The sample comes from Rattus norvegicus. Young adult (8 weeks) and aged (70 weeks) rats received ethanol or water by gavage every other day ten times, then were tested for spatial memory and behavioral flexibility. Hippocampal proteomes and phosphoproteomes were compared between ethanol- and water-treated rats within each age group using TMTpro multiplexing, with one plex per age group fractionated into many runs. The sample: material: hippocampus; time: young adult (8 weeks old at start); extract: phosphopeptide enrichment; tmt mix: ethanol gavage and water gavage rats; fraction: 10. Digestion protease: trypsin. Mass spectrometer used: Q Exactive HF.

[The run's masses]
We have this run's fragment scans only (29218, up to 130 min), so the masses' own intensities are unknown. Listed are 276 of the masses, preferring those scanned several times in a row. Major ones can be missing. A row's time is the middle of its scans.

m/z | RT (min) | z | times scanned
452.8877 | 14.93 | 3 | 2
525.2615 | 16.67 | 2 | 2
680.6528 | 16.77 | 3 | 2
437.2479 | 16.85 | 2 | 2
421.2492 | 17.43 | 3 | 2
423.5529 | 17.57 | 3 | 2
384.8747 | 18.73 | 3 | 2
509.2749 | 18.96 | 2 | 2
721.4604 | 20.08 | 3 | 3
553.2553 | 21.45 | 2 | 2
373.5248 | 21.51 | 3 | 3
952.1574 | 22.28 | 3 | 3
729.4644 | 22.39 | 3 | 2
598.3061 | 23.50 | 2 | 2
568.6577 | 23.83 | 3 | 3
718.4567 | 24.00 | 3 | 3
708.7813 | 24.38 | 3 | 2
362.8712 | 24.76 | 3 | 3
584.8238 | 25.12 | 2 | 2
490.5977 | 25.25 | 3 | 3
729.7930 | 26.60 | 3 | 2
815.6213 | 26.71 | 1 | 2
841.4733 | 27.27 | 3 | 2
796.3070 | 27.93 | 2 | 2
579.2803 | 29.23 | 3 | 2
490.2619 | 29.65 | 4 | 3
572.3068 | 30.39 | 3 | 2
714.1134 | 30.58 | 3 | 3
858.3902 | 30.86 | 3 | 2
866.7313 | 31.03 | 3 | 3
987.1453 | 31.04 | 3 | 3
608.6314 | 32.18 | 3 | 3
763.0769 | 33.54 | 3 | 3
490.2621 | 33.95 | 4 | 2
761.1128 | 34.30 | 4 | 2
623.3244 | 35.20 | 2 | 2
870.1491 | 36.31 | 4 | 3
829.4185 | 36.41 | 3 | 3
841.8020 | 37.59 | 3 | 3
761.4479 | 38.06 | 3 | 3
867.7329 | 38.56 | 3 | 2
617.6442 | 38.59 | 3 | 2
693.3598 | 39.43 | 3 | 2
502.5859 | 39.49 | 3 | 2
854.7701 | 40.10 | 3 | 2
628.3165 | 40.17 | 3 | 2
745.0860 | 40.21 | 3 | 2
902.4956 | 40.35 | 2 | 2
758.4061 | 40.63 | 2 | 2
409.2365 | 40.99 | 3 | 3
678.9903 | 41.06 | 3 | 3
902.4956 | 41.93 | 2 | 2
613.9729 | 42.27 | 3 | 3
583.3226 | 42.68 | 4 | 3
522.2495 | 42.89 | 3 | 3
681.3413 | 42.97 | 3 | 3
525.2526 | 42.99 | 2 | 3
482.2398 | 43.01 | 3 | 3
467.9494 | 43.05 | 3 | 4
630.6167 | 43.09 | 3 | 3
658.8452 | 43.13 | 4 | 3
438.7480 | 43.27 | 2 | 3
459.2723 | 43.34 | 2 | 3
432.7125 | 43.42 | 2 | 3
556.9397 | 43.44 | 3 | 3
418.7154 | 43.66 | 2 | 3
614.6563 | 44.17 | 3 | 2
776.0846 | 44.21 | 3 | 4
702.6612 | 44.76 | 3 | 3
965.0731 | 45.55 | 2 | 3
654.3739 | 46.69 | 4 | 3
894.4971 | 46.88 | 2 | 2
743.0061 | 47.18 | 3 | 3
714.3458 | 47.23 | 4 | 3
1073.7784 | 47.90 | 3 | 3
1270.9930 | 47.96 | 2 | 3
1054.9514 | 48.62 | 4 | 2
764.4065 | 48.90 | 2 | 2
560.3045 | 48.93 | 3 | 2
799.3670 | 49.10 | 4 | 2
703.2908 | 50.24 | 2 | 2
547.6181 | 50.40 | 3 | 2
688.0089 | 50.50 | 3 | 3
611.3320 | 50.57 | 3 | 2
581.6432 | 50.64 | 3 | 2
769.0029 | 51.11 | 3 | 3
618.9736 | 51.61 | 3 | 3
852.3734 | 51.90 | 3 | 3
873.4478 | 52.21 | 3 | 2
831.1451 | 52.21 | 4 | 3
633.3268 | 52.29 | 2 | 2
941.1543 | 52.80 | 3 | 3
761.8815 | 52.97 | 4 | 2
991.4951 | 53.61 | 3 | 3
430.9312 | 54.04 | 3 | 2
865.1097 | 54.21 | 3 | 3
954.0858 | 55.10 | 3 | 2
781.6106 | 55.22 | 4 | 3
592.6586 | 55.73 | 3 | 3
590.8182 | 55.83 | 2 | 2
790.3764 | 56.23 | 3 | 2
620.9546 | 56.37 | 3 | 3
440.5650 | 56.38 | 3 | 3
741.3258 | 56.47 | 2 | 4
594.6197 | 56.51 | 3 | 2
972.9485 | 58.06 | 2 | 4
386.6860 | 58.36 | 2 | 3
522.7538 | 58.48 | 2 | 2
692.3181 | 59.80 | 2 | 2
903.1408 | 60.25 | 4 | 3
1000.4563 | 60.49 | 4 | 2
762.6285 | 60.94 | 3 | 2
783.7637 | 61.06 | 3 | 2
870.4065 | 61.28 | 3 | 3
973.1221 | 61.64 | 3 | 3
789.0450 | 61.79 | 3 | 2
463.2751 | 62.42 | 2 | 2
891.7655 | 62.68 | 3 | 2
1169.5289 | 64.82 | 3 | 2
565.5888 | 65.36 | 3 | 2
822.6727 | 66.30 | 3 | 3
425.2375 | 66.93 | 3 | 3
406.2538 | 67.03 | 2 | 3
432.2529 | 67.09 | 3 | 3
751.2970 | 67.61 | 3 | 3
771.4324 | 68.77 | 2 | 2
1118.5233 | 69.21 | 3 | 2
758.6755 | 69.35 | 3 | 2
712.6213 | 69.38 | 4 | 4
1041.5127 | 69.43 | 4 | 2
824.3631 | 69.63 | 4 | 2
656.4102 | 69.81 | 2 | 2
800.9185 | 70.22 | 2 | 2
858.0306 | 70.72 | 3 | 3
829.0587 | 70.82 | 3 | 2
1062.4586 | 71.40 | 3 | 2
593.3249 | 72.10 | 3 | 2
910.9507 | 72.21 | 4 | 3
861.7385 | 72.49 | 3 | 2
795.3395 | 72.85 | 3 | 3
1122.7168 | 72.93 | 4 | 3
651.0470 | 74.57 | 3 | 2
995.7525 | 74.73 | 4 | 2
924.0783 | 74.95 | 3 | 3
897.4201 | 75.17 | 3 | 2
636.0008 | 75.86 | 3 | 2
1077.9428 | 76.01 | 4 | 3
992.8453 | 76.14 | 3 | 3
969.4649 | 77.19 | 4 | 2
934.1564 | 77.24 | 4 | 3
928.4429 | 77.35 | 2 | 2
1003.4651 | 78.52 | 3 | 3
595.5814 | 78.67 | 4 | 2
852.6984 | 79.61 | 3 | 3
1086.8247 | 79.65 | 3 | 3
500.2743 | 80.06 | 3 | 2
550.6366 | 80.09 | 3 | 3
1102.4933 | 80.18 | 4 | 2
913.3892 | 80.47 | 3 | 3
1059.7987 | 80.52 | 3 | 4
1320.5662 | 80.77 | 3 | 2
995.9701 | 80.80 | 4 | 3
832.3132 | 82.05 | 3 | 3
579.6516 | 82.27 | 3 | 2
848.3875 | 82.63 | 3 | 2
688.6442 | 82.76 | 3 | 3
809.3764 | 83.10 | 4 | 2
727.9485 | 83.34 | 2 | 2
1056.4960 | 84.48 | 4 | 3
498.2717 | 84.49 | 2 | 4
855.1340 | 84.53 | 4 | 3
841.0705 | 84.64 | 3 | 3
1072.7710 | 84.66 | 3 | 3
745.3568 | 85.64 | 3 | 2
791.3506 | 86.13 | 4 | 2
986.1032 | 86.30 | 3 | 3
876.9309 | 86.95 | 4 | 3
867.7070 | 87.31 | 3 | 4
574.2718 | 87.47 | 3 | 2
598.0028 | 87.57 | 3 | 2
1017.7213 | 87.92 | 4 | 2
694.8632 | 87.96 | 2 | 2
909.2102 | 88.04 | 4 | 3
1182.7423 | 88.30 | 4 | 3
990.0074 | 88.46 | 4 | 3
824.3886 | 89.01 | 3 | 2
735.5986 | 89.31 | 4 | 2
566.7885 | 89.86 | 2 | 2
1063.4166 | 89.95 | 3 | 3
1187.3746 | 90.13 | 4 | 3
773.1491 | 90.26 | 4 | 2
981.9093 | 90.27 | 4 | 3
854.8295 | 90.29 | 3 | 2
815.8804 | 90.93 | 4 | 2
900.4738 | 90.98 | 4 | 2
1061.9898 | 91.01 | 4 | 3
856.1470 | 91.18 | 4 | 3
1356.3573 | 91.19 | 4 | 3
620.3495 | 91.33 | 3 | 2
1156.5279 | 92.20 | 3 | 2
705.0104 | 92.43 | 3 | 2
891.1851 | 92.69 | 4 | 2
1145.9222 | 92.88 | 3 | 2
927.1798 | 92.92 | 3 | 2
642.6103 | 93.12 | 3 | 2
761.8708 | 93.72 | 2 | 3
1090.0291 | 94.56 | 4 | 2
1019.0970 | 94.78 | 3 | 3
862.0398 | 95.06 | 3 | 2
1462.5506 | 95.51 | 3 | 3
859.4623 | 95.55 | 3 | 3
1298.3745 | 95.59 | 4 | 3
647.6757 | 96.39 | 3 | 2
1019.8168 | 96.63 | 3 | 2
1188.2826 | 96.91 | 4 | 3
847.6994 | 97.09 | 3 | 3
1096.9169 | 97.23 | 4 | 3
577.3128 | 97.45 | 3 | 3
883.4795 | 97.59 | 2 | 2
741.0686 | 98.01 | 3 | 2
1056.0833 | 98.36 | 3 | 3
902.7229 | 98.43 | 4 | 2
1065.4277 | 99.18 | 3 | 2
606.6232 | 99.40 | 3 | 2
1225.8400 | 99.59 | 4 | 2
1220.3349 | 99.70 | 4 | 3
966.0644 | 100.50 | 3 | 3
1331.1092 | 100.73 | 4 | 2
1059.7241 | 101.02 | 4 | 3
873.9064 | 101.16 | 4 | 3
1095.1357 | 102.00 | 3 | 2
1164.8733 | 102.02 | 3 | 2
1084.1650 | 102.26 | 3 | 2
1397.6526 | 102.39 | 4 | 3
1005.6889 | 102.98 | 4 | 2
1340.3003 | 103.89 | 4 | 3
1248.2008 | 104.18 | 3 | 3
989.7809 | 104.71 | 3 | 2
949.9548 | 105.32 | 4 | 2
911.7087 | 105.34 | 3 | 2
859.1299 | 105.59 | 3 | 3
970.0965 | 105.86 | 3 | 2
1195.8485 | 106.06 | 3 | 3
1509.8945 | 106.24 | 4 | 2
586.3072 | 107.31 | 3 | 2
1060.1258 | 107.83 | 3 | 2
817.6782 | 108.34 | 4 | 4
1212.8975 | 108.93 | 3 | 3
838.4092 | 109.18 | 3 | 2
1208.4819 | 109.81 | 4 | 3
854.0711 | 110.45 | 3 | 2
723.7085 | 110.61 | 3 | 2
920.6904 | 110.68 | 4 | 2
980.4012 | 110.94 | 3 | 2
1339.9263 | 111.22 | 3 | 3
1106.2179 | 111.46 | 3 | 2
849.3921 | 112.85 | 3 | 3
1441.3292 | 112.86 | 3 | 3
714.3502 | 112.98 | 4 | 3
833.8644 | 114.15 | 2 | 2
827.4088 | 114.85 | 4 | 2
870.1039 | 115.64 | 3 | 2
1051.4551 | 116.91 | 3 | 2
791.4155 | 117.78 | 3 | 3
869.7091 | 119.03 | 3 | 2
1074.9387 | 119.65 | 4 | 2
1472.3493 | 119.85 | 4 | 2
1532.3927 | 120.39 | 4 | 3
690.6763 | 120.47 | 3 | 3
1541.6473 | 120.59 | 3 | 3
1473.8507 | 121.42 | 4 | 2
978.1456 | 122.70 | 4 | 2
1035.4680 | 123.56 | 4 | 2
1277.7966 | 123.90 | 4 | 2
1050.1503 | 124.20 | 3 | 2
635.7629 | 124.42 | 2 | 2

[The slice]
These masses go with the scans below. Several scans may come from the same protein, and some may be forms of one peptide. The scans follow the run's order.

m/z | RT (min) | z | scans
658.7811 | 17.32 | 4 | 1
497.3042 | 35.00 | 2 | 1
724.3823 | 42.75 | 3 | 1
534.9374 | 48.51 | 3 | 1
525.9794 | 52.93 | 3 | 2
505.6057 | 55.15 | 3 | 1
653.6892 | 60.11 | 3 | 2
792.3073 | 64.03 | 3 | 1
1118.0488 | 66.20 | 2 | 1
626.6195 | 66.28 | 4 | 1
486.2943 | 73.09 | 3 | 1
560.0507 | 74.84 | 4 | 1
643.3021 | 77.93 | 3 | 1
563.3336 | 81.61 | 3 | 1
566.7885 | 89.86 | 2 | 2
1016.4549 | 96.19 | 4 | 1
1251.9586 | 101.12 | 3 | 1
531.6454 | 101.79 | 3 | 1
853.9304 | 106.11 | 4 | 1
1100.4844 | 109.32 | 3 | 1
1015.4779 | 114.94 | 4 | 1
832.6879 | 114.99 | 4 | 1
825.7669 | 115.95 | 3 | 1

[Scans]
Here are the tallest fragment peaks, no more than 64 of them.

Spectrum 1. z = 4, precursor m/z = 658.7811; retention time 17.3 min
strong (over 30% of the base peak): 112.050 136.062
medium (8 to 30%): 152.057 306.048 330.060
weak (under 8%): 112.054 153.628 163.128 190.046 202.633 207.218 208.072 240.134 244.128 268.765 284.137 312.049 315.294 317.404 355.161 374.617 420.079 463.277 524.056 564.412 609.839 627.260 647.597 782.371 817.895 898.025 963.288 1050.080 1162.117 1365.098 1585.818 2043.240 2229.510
Sequence: unassigned

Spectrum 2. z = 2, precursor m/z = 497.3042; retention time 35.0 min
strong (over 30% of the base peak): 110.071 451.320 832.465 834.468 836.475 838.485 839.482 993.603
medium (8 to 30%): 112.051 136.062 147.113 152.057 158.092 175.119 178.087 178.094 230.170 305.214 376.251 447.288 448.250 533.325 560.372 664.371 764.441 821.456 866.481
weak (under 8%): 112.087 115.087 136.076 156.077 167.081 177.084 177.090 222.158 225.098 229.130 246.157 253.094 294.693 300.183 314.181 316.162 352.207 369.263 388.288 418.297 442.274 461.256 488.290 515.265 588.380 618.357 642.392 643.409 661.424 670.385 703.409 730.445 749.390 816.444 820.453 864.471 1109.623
Sequence: (tmtpro)-AALTSAR
P(correct): 0.85
Ion assignments:
112.087	R-NH3 immonium
158.092	y1-NH3
175.119	y1
229.130	y2-NH3
246.157	y2
305.214	intact tag
316.162	y3-NH3
376.251	b1
447.288	b2
560.372	b3
618.357	y6
643.409	b4-H2O
661.424	b4
730.445	b5-H2O
993.603	precursor

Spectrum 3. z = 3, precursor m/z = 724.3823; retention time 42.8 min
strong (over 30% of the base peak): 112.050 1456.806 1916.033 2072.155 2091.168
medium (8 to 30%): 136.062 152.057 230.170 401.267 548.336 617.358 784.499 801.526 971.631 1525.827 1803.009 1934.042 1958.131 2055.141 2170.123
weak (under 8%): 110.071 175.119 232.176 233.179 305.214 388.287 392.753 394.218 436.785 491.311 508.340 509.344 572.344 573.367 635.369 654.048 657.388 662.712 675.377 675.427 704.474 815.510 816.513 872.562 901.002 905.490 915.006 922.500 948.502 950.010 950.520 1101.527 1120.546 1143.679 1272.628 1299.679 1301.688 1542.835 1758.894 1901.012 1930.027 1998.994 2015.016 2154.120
Sequence: no confident match

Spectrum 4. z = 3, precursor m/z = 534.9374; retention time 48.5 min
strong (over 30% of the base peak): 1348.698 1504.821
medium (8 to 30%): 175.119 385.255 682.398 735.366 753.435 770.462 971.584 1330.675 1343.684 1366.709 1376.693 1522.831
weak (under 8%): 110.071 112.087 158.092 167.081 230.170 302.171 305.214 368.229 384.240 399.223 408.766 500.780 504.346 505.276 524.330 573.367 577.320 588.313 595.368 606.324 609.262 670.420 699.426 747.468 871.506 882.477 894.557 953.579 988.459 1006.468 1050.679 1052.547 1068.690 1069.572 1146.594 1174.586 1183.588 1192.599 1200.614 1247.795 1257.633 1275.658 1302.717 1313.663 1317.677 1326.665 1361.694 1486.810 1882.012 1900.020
Sequence: (tmtpro)-MS(ph)TEASARPLR
P(correct): 0.95
Ion assignments:
112.087	R-NH3 immonium
158.092	y1-NH3
175.119	y1
305.214	intact tag
368.229	y3-NH3
385.255	y3
500.780	y9++
505.276	b2-H3PO4
524.330	y4-NH3
595.368	y5-NH3
606.324	b3-H3PO4
682.398	y6-NH3
699.426	y6
735.366	b4-H3PO4
753.435	y7-NH3
770.462	y7
882.477	y8-NH3
1069.572	y10-H3PO4

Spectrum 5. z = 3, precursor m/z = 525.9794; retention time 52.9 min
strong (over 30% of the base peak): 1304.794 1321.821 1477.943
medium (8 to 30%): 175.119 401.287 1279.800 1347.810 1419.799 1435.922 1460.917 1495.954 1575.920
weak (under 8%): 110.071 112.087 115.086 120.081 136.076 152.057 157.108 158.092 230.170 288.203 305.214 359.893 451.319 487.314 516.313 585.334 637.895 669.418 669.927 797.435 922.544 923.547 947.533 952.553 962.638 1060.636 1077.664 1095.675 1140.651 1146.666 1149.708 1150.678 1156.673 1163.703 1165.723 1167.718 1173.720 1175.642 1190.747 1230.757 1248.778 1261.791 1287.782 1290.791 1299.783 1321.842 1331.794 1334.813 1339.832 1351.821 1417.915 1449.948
Sequence: (tmtpro)-RK(tmtpro)S(ph)DLLR
P(correct): 0.90
Ion assignments:
112.087	R-NH3 immonium
157.108	y1-H2O
158.092	y1-NH3
175.119	y1
288.203	y2
305.214	intact tag
401.287	y3
516.313	y4
585.334	y5-H3PO4
962.638	b3-H3PO4
1077.664	b4-H3PO4
1175.642	b4
1190.747	b5-H3PO4
1575.920	precursor

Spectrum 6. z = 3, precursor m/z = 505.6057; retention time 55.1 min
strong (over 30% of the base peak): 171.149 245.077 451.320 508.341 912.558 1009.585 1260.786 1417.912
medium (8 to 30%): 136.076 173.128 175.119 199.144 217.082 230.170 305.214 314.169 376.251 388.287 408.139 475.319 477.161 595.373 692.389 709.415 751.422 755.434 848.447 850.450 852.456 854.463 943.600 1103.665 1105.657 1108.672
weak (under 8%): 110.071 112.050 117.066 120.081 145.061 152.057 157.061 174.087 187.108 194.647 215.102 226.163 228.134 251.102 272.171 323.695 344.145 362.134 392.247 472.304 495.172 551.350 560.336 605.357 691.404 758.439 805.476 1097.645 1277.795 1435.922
Sequence: VVDEYSLNSGK(tmtpro)
P(correct): 0.99
Ion assignments:
136.076	Y immonium
171.149	a2
199.144	b2
226.163	y1++
305.214	intact tag
314.169	b3
344.145	int(VDE)
408.139	int(DEY)
451.320	y1
495.172	int(DEYS)
508.341	y2
595.373	y3
691.404	y4-H2O
692.389	y4-NH3
709.415	y4
805.476	y5-NH3

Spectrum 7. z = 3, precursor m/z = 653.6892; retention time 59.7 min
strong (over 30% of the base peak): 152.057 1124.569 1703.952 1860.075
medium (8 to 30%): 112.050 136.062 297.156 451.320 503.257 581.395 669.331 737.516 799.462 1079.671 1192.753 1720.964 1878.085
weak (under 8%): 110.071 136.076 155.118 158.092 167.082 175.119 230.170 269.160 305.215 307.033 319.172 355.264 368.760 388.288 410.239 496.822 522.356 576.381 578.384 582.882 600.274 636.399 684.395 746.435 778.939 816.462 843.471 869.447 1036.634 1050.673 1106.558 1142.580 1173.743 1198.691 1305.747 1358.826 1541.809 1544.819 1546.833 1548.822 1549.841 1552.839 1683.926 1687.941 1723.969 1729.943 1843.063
Sequence: (tmtpro)-K(tmtpro)PSASLPS(ph)PSGSR
P(correct): 0.99
Ion assignments:
158.092	y1-NH3
175.119	y1
305.215	intact tag
319.172	y3
496.822	b4++
503.257	y5
636.399	b7-H2O++
669.331	y7-H3PO4
737.516	b1
869.447	y9-H3PO4
1079.671	b5
1124.569	y12-H3PO4
1192.753	b6
1358.826	b8-H3PO4

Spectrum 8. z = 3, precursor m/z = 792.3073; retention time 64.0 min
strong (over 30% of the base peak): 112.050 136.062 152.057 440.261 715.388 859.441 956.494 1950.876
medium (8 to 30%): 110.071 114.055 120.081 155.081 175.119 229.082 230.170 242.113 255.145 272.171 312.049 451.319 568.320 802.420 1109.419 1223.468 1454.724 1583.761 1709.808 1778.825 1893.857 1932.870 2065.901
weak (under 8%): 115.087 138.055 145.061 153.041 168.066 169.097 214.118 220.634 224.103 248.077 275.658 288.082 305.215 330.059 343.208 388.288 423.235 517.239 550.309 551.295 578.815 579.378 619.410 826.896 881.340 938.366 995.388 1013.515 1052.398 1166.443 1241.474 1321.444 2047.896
Sequence: (ac)-ADGDS(ph)GS(ph)ERGGGGGGPGSFQPAPR
P(correct): 0.99
Ion assignments:
114.055	b1
120.081	F immonium
145.061	int(GS)
155.081	int(GP)
169.097	int(PA)
175.119	y1
220.634	y4++
224.103	int(PGS-H2O)
229.082	b2
242.113	int(PGS)
255.145	y2-NH3
272.171	y2
288.082	int(DGD)
343.208	y3
423.235	y4-NH3
440.261	y4
517.239	int(PGSFQ)
551.295	y5-NH3
568.320	y5
715.388	y6
802.420	y7
826.896	y18-H3PO4++
859.441	y8
956.494	y9
1013.515	y10
1321.444	b15-H3PO4
1454.724	y16
1583.761	y17
1709.808	y19-H3PO4

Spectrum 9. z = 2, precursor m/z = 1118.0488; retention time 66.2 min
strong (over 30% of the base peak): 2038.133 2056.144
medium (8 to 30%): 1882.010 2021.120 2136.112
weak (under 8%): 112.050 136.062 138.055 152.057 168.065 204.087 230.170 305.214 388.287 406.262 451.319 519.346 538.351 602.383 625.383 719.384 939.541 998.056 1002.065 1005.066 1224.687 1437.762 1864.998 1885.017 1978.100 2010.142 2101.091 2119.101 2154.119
Sequence: (tmtpro)-TLT(ph)S(ph)GSRESNISSK(tmtpro)
P(correct): 0.45
Runners-up: (tmtpro)-TLT(ph)SGS(ph)RESNISSK(tmtpro) (0.45)
Ion assignments for the leading candidate:
305.214	intact tag
406.262	b1
451.319	y1
519.346	b2
538.351	y2
602.383	b3-H3PO4
625.383	y3
719.384	y11-H3PO4++
939.541	y6
1224.687	y8
1437.762	y11-H3PO4

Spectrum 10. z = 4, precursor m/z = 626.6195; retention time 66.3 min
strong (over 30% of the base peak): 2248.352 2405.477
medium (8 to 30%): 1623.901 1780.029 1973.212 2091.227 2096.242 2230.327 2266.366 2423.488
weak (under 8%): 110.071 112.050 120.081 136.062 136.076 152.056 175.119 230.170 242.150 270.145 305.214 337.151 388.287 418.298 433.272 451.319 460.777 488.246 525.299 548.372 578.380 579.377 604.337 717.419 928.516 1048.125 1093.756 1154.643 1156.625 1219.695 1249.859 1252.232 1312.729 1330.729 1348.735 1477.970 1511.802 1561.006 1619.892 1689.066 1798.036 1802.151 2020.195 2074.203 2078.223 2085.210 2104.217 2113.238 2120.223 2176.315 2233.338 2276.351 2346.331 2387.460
Sequence: (tmtpro)-QGNIQT(ph)LDRPIK(tmtpro)K(tmtpro)
P(correct): 0.90
Ion assignments:
305.214	intact tag
433.272	b1
451.319	y1
604.337	b3
717.419	b4
928.516	b6-H3PO4
1093.756	y4
1156.625	b8-H3PO4
1249.859	y5
1252.232	precursor++
1312.729	b9-H3PO4
1477.970	y7
1561.006	y8-H3PO4
1689.066	y9-H3PO4
1802.151	y10-H3PO4
1973.212	y12-H3PO4

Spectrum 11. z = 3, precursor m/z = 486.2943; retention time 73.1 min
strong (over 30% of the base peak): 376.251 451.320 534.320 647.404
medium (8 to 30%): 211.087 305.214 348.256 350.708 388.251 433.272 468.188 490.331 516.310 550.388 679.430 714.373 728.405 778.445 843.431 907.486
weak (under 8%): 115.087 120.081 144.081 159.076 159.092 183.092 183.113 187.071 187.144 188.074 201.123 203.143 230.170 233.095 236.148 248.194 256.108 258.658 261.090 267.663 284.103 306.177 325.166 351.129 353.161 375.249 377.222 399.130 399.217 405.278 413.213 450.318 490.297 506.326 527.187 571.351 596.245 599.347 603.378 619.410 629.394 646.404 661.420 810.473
Sequence: (tmtpro)-QTLMEVK(tmtpro)
P(correct): 0.99
Ion assignments:
305.214	intact tag
405.278	a1
433.272	b1
451.320	y1
506.326	a2
516.310	b2-H2O
534.320	b2
550.388	y2
619.410	a3
629.394	b3-H2O
647.404	b3
661.420	y3-H2O
679.430	y3
778.445	b4
810.473	y4
907.486	b5

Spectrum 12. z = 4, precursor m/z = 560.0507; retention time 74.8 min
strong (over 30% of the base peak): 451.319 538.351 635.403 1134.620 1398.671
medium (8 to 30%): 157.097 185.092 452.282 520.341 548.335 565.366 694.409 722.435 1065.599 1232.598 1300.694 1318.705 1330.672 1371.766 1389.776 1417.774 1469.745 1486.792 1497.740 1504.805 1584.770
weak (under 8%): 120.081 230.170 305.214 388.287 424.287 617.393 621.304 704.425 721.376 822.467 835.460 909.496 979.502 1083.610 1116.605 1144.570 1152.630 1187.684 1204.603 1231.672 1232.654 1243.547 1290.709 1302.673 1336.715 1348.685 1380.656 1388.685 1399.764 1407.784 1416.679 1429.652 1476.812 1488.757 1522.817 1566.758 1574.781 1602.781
Sequence: (tmtpro)-FLEQSRS(ph)PSVSPSK(tmtpro)
P(correct): 0.80
Runners-up: (tmtpro)-FLEQSRSPS(ph)VSPSK(tmtpro) (0.15)
Ion assignments for the leading candidate:
120.081	F immonium
157.097	int(PS-CO)
185.092	int(PS)
305.214	intact tag
424.287	a1
451.319	y1
452.282	b1
520.341	y2-H2O
538.351	y2
565.366	b2
617.393	y3-H2O
635.403	y3
694.409	b3
704.425	y4-H2O
722.435	y4
822.467	b4
909.496	b5
1065.599	b6
1134.620	b7-H3PO4
1204.603	a7
1231.672	b8-H3PO4
1232.598	b7
1318.705	b9-H3PO4
1388.685	a9
1398.671	b9-H2O
1416.679	b9
1417.774	b10-H3PO4
1497.740	b10-H2O
1504.805	b11-H3PO4
1574.781	a11
1584.770	b11-H2O
1602.781	b11

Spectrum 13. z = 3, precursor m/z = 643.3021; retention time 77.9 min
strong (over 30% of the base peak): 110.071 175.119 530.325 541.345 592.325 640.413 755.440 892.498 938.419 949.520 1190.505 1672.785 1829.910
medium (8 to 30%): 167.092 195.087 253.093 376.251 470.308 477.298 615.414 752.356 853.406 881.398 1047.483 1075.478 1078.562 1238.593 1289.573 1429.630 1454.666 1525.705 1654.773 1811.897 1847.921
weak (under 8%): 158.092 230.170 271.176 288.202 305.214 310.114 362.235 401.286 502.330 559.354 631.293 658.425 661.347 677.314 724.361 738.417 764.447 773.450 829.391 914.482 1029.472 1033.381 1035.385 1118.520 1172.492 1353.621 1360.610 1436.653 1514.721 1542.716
Sequence: (tmtpro)-ATDC(cam)EGHDVAS(ph)LLR
P(correct): 0.99
Ion assignments:
110.071	H immonium
158.092	y1-NH3
167.092	int(GH-CO)
175.119	y1
195.087	int(GH)
253.093	int(HD)
271.176	y2-NH3
288.202	y2
305.214	intact tag
310.114	int(GHD)
376.251	b1
401.286	y3
470.308	y4-H3PO4
477.298	b2
541.345	y5-H3PO4
592.325	b3
640.413	y6-H3PO4
677.314	y12-H3PO4++
724.361	a4
752.356	b4
755.440	y7-H3PO4
853.406	a5
881.398	b5
892.498	y8-H3PO4
938.419	b6
949.520	y9-H3PO4
1047.483	a7
1075.478	b7
1078.562	y10-H3PO4
1172.492	b8-H2O
1190.505	b8
1238.593	y11-H3PO4
1289.573	b9
1353.621	y12-H3PO4
1360.610	b10
1429.630	b11-H3PO4
1454.666	y13-H3PO4
1542.716	b12-H3PO4

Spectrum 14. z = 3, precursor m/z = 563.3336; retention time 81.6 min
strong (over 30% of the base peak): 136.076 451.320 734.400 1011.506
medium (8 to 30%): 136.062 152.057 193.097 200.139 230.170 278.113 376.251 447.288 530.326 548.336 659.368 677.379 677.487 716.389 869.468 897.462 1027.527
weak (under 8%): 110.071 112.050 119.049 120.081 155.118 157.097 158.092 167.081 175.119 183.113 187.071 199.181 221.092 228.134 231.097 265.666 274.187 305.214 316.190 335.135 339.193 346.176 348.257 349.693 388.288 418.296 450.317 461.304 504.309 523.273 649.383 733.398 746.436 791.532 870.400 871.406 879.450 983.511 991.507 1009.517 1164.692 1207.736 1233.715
Sequence: (tmtpro)-AATEGYNILK(tmtpro)
P(correct): 0.99
Ion assignments:
136.076	Y immonium
187.071	int(EG)
193.097	int(GY-CO)
200.139	int(NI-CO)
221.092	int(GY)
228.134	int(NI)
231.097	int(TE)
278.113	int(YN)
305.214	intact tag
335.135	int(GYN)
348.257	a1
376.251	b1
447.288	b2
451.320	y1
530.326	b3-H2O
548.336	b3
649.383	a4
659.368	b4-H2O
677.379	b4
677.487	y3
716.389	b5-H2O
734.400	b5
791.532	y4
869.468	a6
879.450	b6-H2O
897.462	b6
983.511	a7
1011.506	b7

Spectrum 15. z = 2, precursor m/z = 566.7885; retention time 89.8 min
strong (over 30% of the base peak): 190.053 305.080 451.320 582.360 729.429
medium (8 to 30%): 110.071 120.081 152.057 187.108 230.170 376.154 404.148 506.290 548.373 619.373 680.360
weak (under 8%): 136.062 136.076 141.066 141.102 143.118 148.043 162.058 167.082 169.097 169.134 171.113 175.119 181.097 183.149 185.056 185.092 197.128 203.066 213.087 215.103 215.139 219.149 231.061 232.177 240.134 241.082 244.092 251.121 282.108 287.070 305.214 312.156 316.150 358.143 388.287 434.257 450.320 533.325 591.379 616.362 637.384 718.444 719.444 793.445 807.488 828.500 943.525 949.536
Sequence: unidentified

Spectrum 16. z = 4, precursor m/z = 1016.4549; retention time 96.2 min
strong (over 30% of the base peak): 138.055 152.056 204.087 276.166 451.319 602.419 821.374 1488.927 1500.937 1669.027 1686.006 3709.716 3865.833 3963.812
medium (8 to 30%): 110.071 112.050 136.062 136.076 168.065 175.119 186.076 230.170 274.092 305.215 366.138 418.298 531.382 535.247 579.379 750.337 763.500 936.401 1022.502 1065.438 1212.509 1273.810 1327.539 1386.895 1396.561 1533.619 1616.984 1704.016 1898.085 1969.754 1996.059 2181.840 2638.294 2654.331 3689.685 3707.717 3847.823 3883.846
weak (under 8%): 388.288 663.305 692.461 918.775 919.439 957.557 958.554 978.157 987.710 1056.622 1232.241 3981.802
Sequence: (tmtpro)-LLAPEEVK(tmtpro)QS(ph)PDEFC(cam)HS(ph)DFEDASQGSDTR
P(correct): 0.99
Ion assignments:
110.071	H immonium
175.119	y1
276.166	y2
305.215	intact tag
418.298	b1
531.382	b2
535.247	y5
602.419	b3
663.305	y6
750.337	y7
821.374	y8
936.401	y9
957.557	b6
1056.622	b7
1065.438	y10
1212.509	y11
1327.539	y12
1396.561	y13-H3PO4
1488.927	b8
1533.619	y14-H3PO4
1616.984	b9
1686.006	b10-H3PO4
1898.085	b12-H3PO4
1969.754	y17-H3PO4
1996.059	b12
2181.840	y19-H3PO4
2638.294	b17-H3PO4
3689.685	b27-H3PO4

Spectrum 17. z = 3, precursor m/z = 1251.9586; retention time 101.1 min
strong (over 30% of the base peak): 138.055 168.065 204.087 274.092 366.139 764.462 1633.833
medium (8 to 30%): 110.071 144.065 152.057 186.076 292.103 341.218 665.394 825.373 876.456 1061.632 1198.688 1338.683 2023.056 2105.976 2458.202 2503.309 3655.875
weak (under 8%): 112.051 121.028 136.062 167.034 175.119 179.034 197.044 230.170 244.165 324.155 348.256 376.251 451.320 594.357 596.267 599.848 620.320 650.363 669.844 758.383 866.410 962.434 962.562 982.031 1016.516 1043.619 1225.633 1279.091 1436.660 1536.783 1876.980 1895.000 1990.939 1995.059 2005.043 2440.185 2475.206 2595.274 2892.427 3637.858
Sequence: (tmtpro)-AFAAVPTVHPPENSATQPPTPGPAAS(ph)PEQLSFR
P(correct): 0.90
Ion assignments:
110.071	H immonium
175.119	y1
324.155	int(PPE)
348.256	a1
376.251	b1
594.357	b3
596.267	int(PPENSA)
599.848	b9++
650.363	y5
665.394	b4
669.844	y13-H3PO4++
764.462	b5
866.410	y16++
876.456	y7
962.562	b7
1016.516	y9-H3PO4
1043.619	b8-H2O
1061.632	b8
1198.688	b9
1338.683	y13-H3PO4
1436.660	y13
1536.783	y15-H3PO4
1633.833	y16-H3PO4
1876.980	b16-H2O
1895.000	b16
1995.059	a17
2005.043	b17-H2O
2023.056	b17
2458.202	y24-H3PO4
2595.274	y25-H3PO4
2892.427	y28-H3PO4

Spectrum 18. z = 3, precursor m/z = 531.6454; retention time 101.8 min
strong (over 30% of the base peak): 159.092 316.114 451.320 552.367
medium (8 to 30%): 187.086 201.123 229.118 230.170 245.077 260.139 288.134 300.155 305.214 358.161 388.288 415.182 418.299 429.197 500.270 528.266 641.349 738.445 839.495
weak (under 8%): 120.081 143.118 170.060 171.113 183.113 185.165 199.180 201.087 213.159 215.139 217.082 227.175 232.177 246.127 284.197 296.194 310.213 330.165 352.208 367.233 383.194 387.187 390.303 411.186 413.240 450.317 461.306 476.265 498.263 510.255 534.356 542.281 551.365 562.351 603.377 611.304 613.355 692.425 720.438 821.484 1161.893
Sequence: IDEAVLITWTK(tmtpro)
P(correct): 0.99
Ion assignments:
143.118	int(AV-CO)
159.092	W immonium
171.113	int(AV)
185.165	int(VL-CO)
199.180	int(LI-CO)
201.087	int(EA)
201.123	a2
213.159	int(VL)
215.139	int(IT)
217.082	int(DE-CO)
227.175	int(LI)
229.118	b2
245.077	int(DE)
260.139	int(TW-CO)
284.197	int(AVL)
288.134	int(TW)
300.155	int(EAV)
305.214	intact tag
316.114	int(DEA)
330.165	a3
358.161	b3
411.186	b4-H2O
413.240	int(EAVL)
415.182	int(DEAV)
429.197	b4
451.320	y1
500.270	a5
510.255	b5-H2O
528.266	b5
534.356	y2-H2O
552.367	y2
613.355	a6
641.349	b6
720.438	y3-H2O
738.445	y3
821.484	y4-H2O
839.495	y4

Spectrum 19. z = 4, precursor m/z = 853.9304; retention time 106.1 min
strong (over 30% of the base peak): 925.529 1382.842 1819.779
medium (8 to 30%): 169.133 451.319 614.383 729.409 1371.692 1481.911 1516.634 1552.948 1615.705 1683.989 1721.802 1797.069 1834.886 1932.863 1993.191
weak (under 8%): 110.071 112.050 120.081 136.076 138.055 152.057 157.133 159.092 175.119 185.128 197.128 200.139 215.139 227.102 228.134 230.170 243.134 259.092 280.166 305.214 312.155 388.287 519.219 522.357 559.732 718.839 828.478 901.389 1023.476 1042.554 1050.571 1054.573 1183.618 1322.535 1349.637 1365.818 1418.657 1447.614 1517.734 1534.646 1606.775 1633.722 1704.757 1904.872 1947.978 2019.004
Sequence: (tmtpro)-EHS(ph)NEHVTESVADLLALEEPVDYK(tmtpro)
P(correct): 0.85
Runners-up: (tmtpro)-EHSNEHVT(ph)ESVADLLALEEPVDYK(tmtpro) (0.05)
Ion assignments for the leading candidate:
110.071	H immonium
136.076	Y immonium
157.133	int(LA-CO)
169.133	int(PV-CO)
185.128	int(LA)
197.128	int(PV)
215.139	int(LE-CO)
227.102	int(EP)
243.134	int(LE)
259.092	int(EE)
305.214	intact tag
312.155	int(PVD)
451.319	y1
559.732	b6++
614.383	y2
718.839	b10-H3PO4++
729.409	y3
828.478	y4
901.389	b13-H2O++
925.529	y5
1023.476	b15++
1054.573	y6
1183.618	y7
1349.637	b9-H3PO4
1447.614	b9
1516.634	b10-H2O
1534.646	b10
1606.775	b12-H3PO4
1615.705	b11-H2O
1633.722	b11
1704.757	b12
1721.802	b13-H3PO4
1819.779	b13
1834.886	b14-H3PO4
1904.872	a14
1932.863	b14
1947.978	b15-H3PO4
2019.004	b16-H3PO4

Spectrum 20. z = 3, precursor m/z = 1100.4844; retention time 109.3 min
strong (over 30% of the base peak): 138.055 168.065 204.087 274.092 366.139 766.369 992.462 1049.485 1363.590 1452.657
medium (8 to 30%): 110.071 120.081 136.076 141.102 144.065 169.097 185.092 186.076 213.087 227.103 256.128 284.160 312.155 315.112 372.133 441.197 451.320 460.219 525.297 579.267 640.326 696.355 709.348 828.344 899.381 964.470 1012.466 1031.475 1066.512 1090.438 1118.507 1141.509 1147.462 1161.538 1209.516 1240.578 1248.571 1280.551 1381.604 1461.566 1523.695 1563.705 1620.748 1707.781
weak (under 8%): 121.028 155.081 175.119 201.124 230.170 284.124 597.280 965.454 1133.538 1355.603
Sequence: (tmtpro)-GYDS(ph)GPEGC(cam)ATISPAPDVELAAC(cam)HPASW
P(correct): 0.99
Ion assignments:
110.071	H immonium
136.076	Y immonium
141.102	int(PA-CO)
155.081	int(GP)
169.097	int(PA)
185.092	int(SP)
201.124	int(IS)
213.087	int(PD)
227.103	int(PE)
256.128	int(SPA)
284.124	int(GPE)
312.155	int(PDV)
441.197	int(PDVE)
460.219	y4
525.297	b2
579.267	y5-H2O
597.280	y5
640.326	b3
709.348	b4-H3PO4
766.369	b5-H3PO4
828.344	y7
899.381	y8
992.462	b7-H3PO4
1012.466	y9
1049.485	b8-H3PO4
1090.438	b7
1141.509	y10
1147.462	b8
1209.516	b9-H3PO4
1240.578	y11
1280.551	b10-H3PO4
1355.603	y12
1381.604	b11-H3PO4
1452.657	y13
1461.566	b11-H2O
1523.695	y14
1620.748	y15
1707.781	y16

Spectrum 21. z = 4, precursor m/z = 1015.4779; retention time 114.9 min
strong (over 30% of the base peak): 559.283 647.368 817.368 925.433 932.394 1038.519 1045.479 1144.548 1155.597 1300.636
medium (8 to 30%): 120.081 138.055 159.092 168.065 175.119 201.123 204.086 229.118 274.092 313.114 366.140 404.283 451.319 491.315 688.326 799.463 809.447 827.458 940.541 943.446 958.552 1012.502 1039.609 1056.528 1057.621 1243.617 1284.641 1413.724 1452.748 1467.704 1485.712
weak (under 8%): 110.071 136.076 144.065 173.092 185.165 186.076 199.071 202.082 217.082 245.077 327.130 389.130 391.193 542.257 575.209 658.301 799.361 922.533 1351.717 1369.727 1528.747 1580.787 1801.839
Sequence: (tmtpro)-VSSS(ph)PTLVENSLEQSEWGSEDLGVVIDEEPASER
P(correct): 0.60
Runners-up: (tmtpro)-VSS(ph)SPTLVENSLEQSEWGSEDLGVVIDEEPASER (0.40)
Ion assignments for the leading candidate:
159.092	W immonium
175.119	y1
199.071	int(SE-H2O)
201.123	int(SL)
202.082	int(NS)
217.082	int(SE)
229.118	int(VE)
245.077	int(ED)
389.130	int(GSED)
391.193	y3
404.283	b1
491.315	b2
542.257	y5-NH3
559.283	y5
647.368	b4-H3PO4
688.326	y6
799.361	y7-H2O
817.368	y7
925.433	b6-H2O
932.394	y8
943.446	b6
958.552	b7-H3PO4
1038.519	b7-H2O
1045.479	y9
1056.528	b7
1057.621	b8-H3PO4
1144.548	y10
1155.597	b8
1243.617	y11
1284.641	b9
1300.636	y12
1413.724	y13
1467.704	b11-H2O
1485.712	b11
1528.747	y14
1580.787	b12-H2O
1801.839	y17

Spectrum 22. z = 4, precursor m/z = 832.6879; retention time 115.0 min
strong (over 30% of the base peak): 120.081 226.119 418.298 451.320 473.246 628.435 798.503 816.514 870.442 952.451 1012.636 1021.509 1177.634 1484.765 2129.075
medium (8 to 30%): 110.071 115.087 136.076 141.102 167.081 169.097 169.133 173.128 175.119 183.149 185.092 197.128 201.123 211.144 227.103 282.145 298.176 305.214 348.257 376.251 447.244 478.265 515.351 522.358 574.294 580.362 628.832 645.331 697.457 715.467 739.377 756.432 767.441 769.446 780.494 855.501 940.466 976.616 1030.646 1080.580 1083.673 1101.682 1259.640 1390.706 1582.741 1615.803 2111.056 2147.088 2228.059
Sequence: (tmtpro)-LPLSTLTAPPSPVNFSGS(ph)PPLPQATPSNR
P(correct): 0.60
Runners-up: (tmtpro)-LPLSTLTAPPS(ph)PVNFSGSPPLPQATPSNR (0.25); (tmtpro)-LPLSTLTAPPSPVNFS(ph)GSPPLPQATPSNR (0.15)
Ion assignments for the leading candidate:
120.081	F immonium
141.102	int(AP-CO)
167.081	int(PS-H2O)
169.097	int(AP)
169.133	int(PV-CO)
173.128	int(LS-CO)
175.119	y1
183.149	int(PL-CO)
185.092	int(PS)
197.128	int(PV)
201.123	int(LS)
211.144	int(PL)
226.119	int(PQ)
282.145	int(PPS)
298.176	int(PLS)
305.214	intact tag
418.298	b1
473.246	y4
478.265	int(PPSPV)
515.351	b2
574.294	y5
628.435	b3
645.331	y6
697.457	b4-H2O
715.467	b4
798.503	b5-H2O
816.514	b5
870.442	y8
1012.636	b7-H2O
1030.646	b7
1080.580	y10
1083.673	b8-H2O
1101.682	b8
1177.634	y11
1390.706	y14-H3PO4
2129.075	y21-H3PO4

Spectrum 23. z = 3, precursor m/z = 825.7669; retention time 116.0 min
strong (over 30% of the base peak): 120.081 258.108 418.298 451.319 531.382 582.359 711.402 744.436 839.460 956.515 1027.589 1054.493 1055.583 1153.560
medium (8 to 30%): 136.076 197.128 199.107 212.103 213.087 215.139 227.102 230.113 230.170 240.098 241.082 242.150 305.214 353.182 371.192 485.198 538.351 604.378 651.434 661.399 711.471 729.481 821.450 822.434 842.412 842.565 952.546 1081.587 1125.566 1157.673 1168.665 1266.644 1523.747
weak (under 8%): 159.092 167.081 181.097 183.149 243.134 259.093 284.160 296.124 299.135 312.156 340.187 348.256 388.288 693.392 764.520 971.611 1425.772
Sequence: (tmtpro)-LWGT(ph)PDVIQEIQEMK(tmtpro)
P(correct): 0.99
Ion assignments:
159.092	W immonium
213.087	int(PD)
215.139	int(EI-CO)
230.113	int(QE-CO)
240.098	int(QE-H2O)
242.150	int(IQ)
243.134	int(EI)
258.108	int(QE)
305.214	intact tag
312.156	int(PDV)
353.182	int(IQE-H2O)
371.192	int(IQE)
418.298	b1
451.319	y1
582.359	y2
604.378	b2
661.399	b3
693.392	y3-H2O
711.402	y3
744.436	b4-H3PO4
821.450	y4-H2O
822.434	y4-NH3
839.460	y4
842.412	b4
952.546	y5
956.515	b6-H3PO4
1054.493	b6
1055.583	b7-H3PO4
1081.587	y6
1125.566	a7
1153.560	b7
1168.665	b8-H3PO4
1266.644	b8
1425.772	b10-H3PO4
1523.747	b10

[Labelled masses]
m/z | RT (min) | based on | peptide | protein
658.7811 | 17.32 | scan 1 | no label | -
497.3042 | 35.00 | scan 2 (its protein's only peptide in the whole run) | (tmtpro)-AALTSAR | Psmd11 (rests on one peptide)
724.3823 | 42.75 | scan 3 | no label | -
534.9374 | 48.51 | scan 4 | (tmtpro)-MS(ph)TEASARPLR | Dctn1
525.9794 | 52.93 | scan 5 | (tmtpro)-RK(tmtpro)S(ph)DLLR | Kctd16
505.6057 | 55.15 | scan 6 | VVDEYSLNSGK(tmtpro) | Hk1
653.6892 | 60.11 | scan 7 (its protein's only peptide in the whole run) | (tmtpro)-K(tmtpro)PSASLPS(ph)PSGSR | Eml1 (rests on one peptide)
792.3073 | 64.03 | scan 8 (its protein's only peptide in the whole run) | (ac)-ADGDS(ph)GS(ph)ERGGGGGGPGSFQPAPR | Purine rich element binding protein B (A0A8I5ZNK4) (rests on one peptide)
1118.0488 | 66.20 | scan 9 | (tmtpro)-TLT(ph)S(ph)GSRESNISSK(tmtpro) (site uncertain) | Kctd16
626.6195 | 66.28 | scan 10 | (tmtpro)-QGNIQT(ph)LDRPIK(tmtpro)K(tmtpro) | Kctd16
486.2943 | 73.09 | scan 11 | (tmtpro)-QTLMEVK(tmtpro) | Hk1
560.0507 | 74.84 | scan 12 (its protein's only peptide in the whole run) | (tmtpro)-FLEQSRS(ph)PSVSPSK(tmtpro) (site uncertain) | Vps50 (rests on one peptide)
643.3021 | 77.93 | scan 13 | (tmtpro)-ATDC(cam)EGHDVAS(ph)LLR | Hk1
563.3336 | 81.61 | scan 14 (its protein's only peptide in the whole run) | (tmtpro)-AATEGYNILK(tmtpro) | Asrgl1 (rests on one peptide)
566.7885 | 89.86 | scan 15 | no label | -
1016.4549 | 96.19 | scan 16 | (tmtpro)-LLAPEEVK(tmtpro)QS(ph)PDEFC(cam)HS(ph)DFEDASQGSDTR | Kctd16
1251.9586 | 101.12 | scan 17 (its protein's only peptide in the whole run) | (tmtpro)-AFAAVPTVHPPENSATQPPTPGPAAS(ph)PEQLSFR | Scrib (rests on one peptide)
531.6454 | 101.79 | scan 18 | IDEAVLITWTK(tmtpro) | Hk1
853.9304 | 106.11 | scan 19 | (tmtpro)-EHS(ph)NEHVTESVADLLALEEPVDYK(tmtpro) (site uncertain) | Slc6a17
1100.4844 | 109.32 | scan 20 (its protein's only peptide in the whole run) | (tmtpro)-GYDS(ph)GPEGC(cam)ATISPAPDVELAAC(cam)HPASW | Prr36 (rests on one peptide)
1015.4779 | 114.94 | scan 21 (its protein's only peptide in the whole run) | (tmtpro)-VSSS(ph)PTLVENSLEQSEWGSEDLGVVIDEEPASER (site uncertain) | Eml4 (rests on one peptide)
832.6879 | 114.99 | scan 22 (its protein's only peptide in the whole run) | (tmtpro)-LPLSTLTAPPSPVNFSGS(ph)PPLPQATPSNR (site uncertain) | Prr36 (rests on one peptide)
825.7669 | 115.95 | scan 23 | (tmtpro)-LWGT(ph)PDVIQEIQEMK(tmtpro) | Slc2a3

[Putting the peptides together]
- Scans 5, 9, 10 and 16: 4 peptides of Potassium channel tetramerization domain containing 16 (Kctd16, A0ABK0M5I7). These scans cover residues 121-149, 335-347 and 360-380 of its 427 residues.
- Scans 6, 11, 13 and 18: 4 peptides of Hexokinase-1 (Hk1, P05708). These scans cover residues 163-173, 482-488, 625-638 and 728-738 of its 918 residues.
- Scans 20 and 22: 2 peptides of Proline rich 36 (Prr36, D3ZUH5). These scans cover residues 482-510 and 866-893 of its 1079 residues.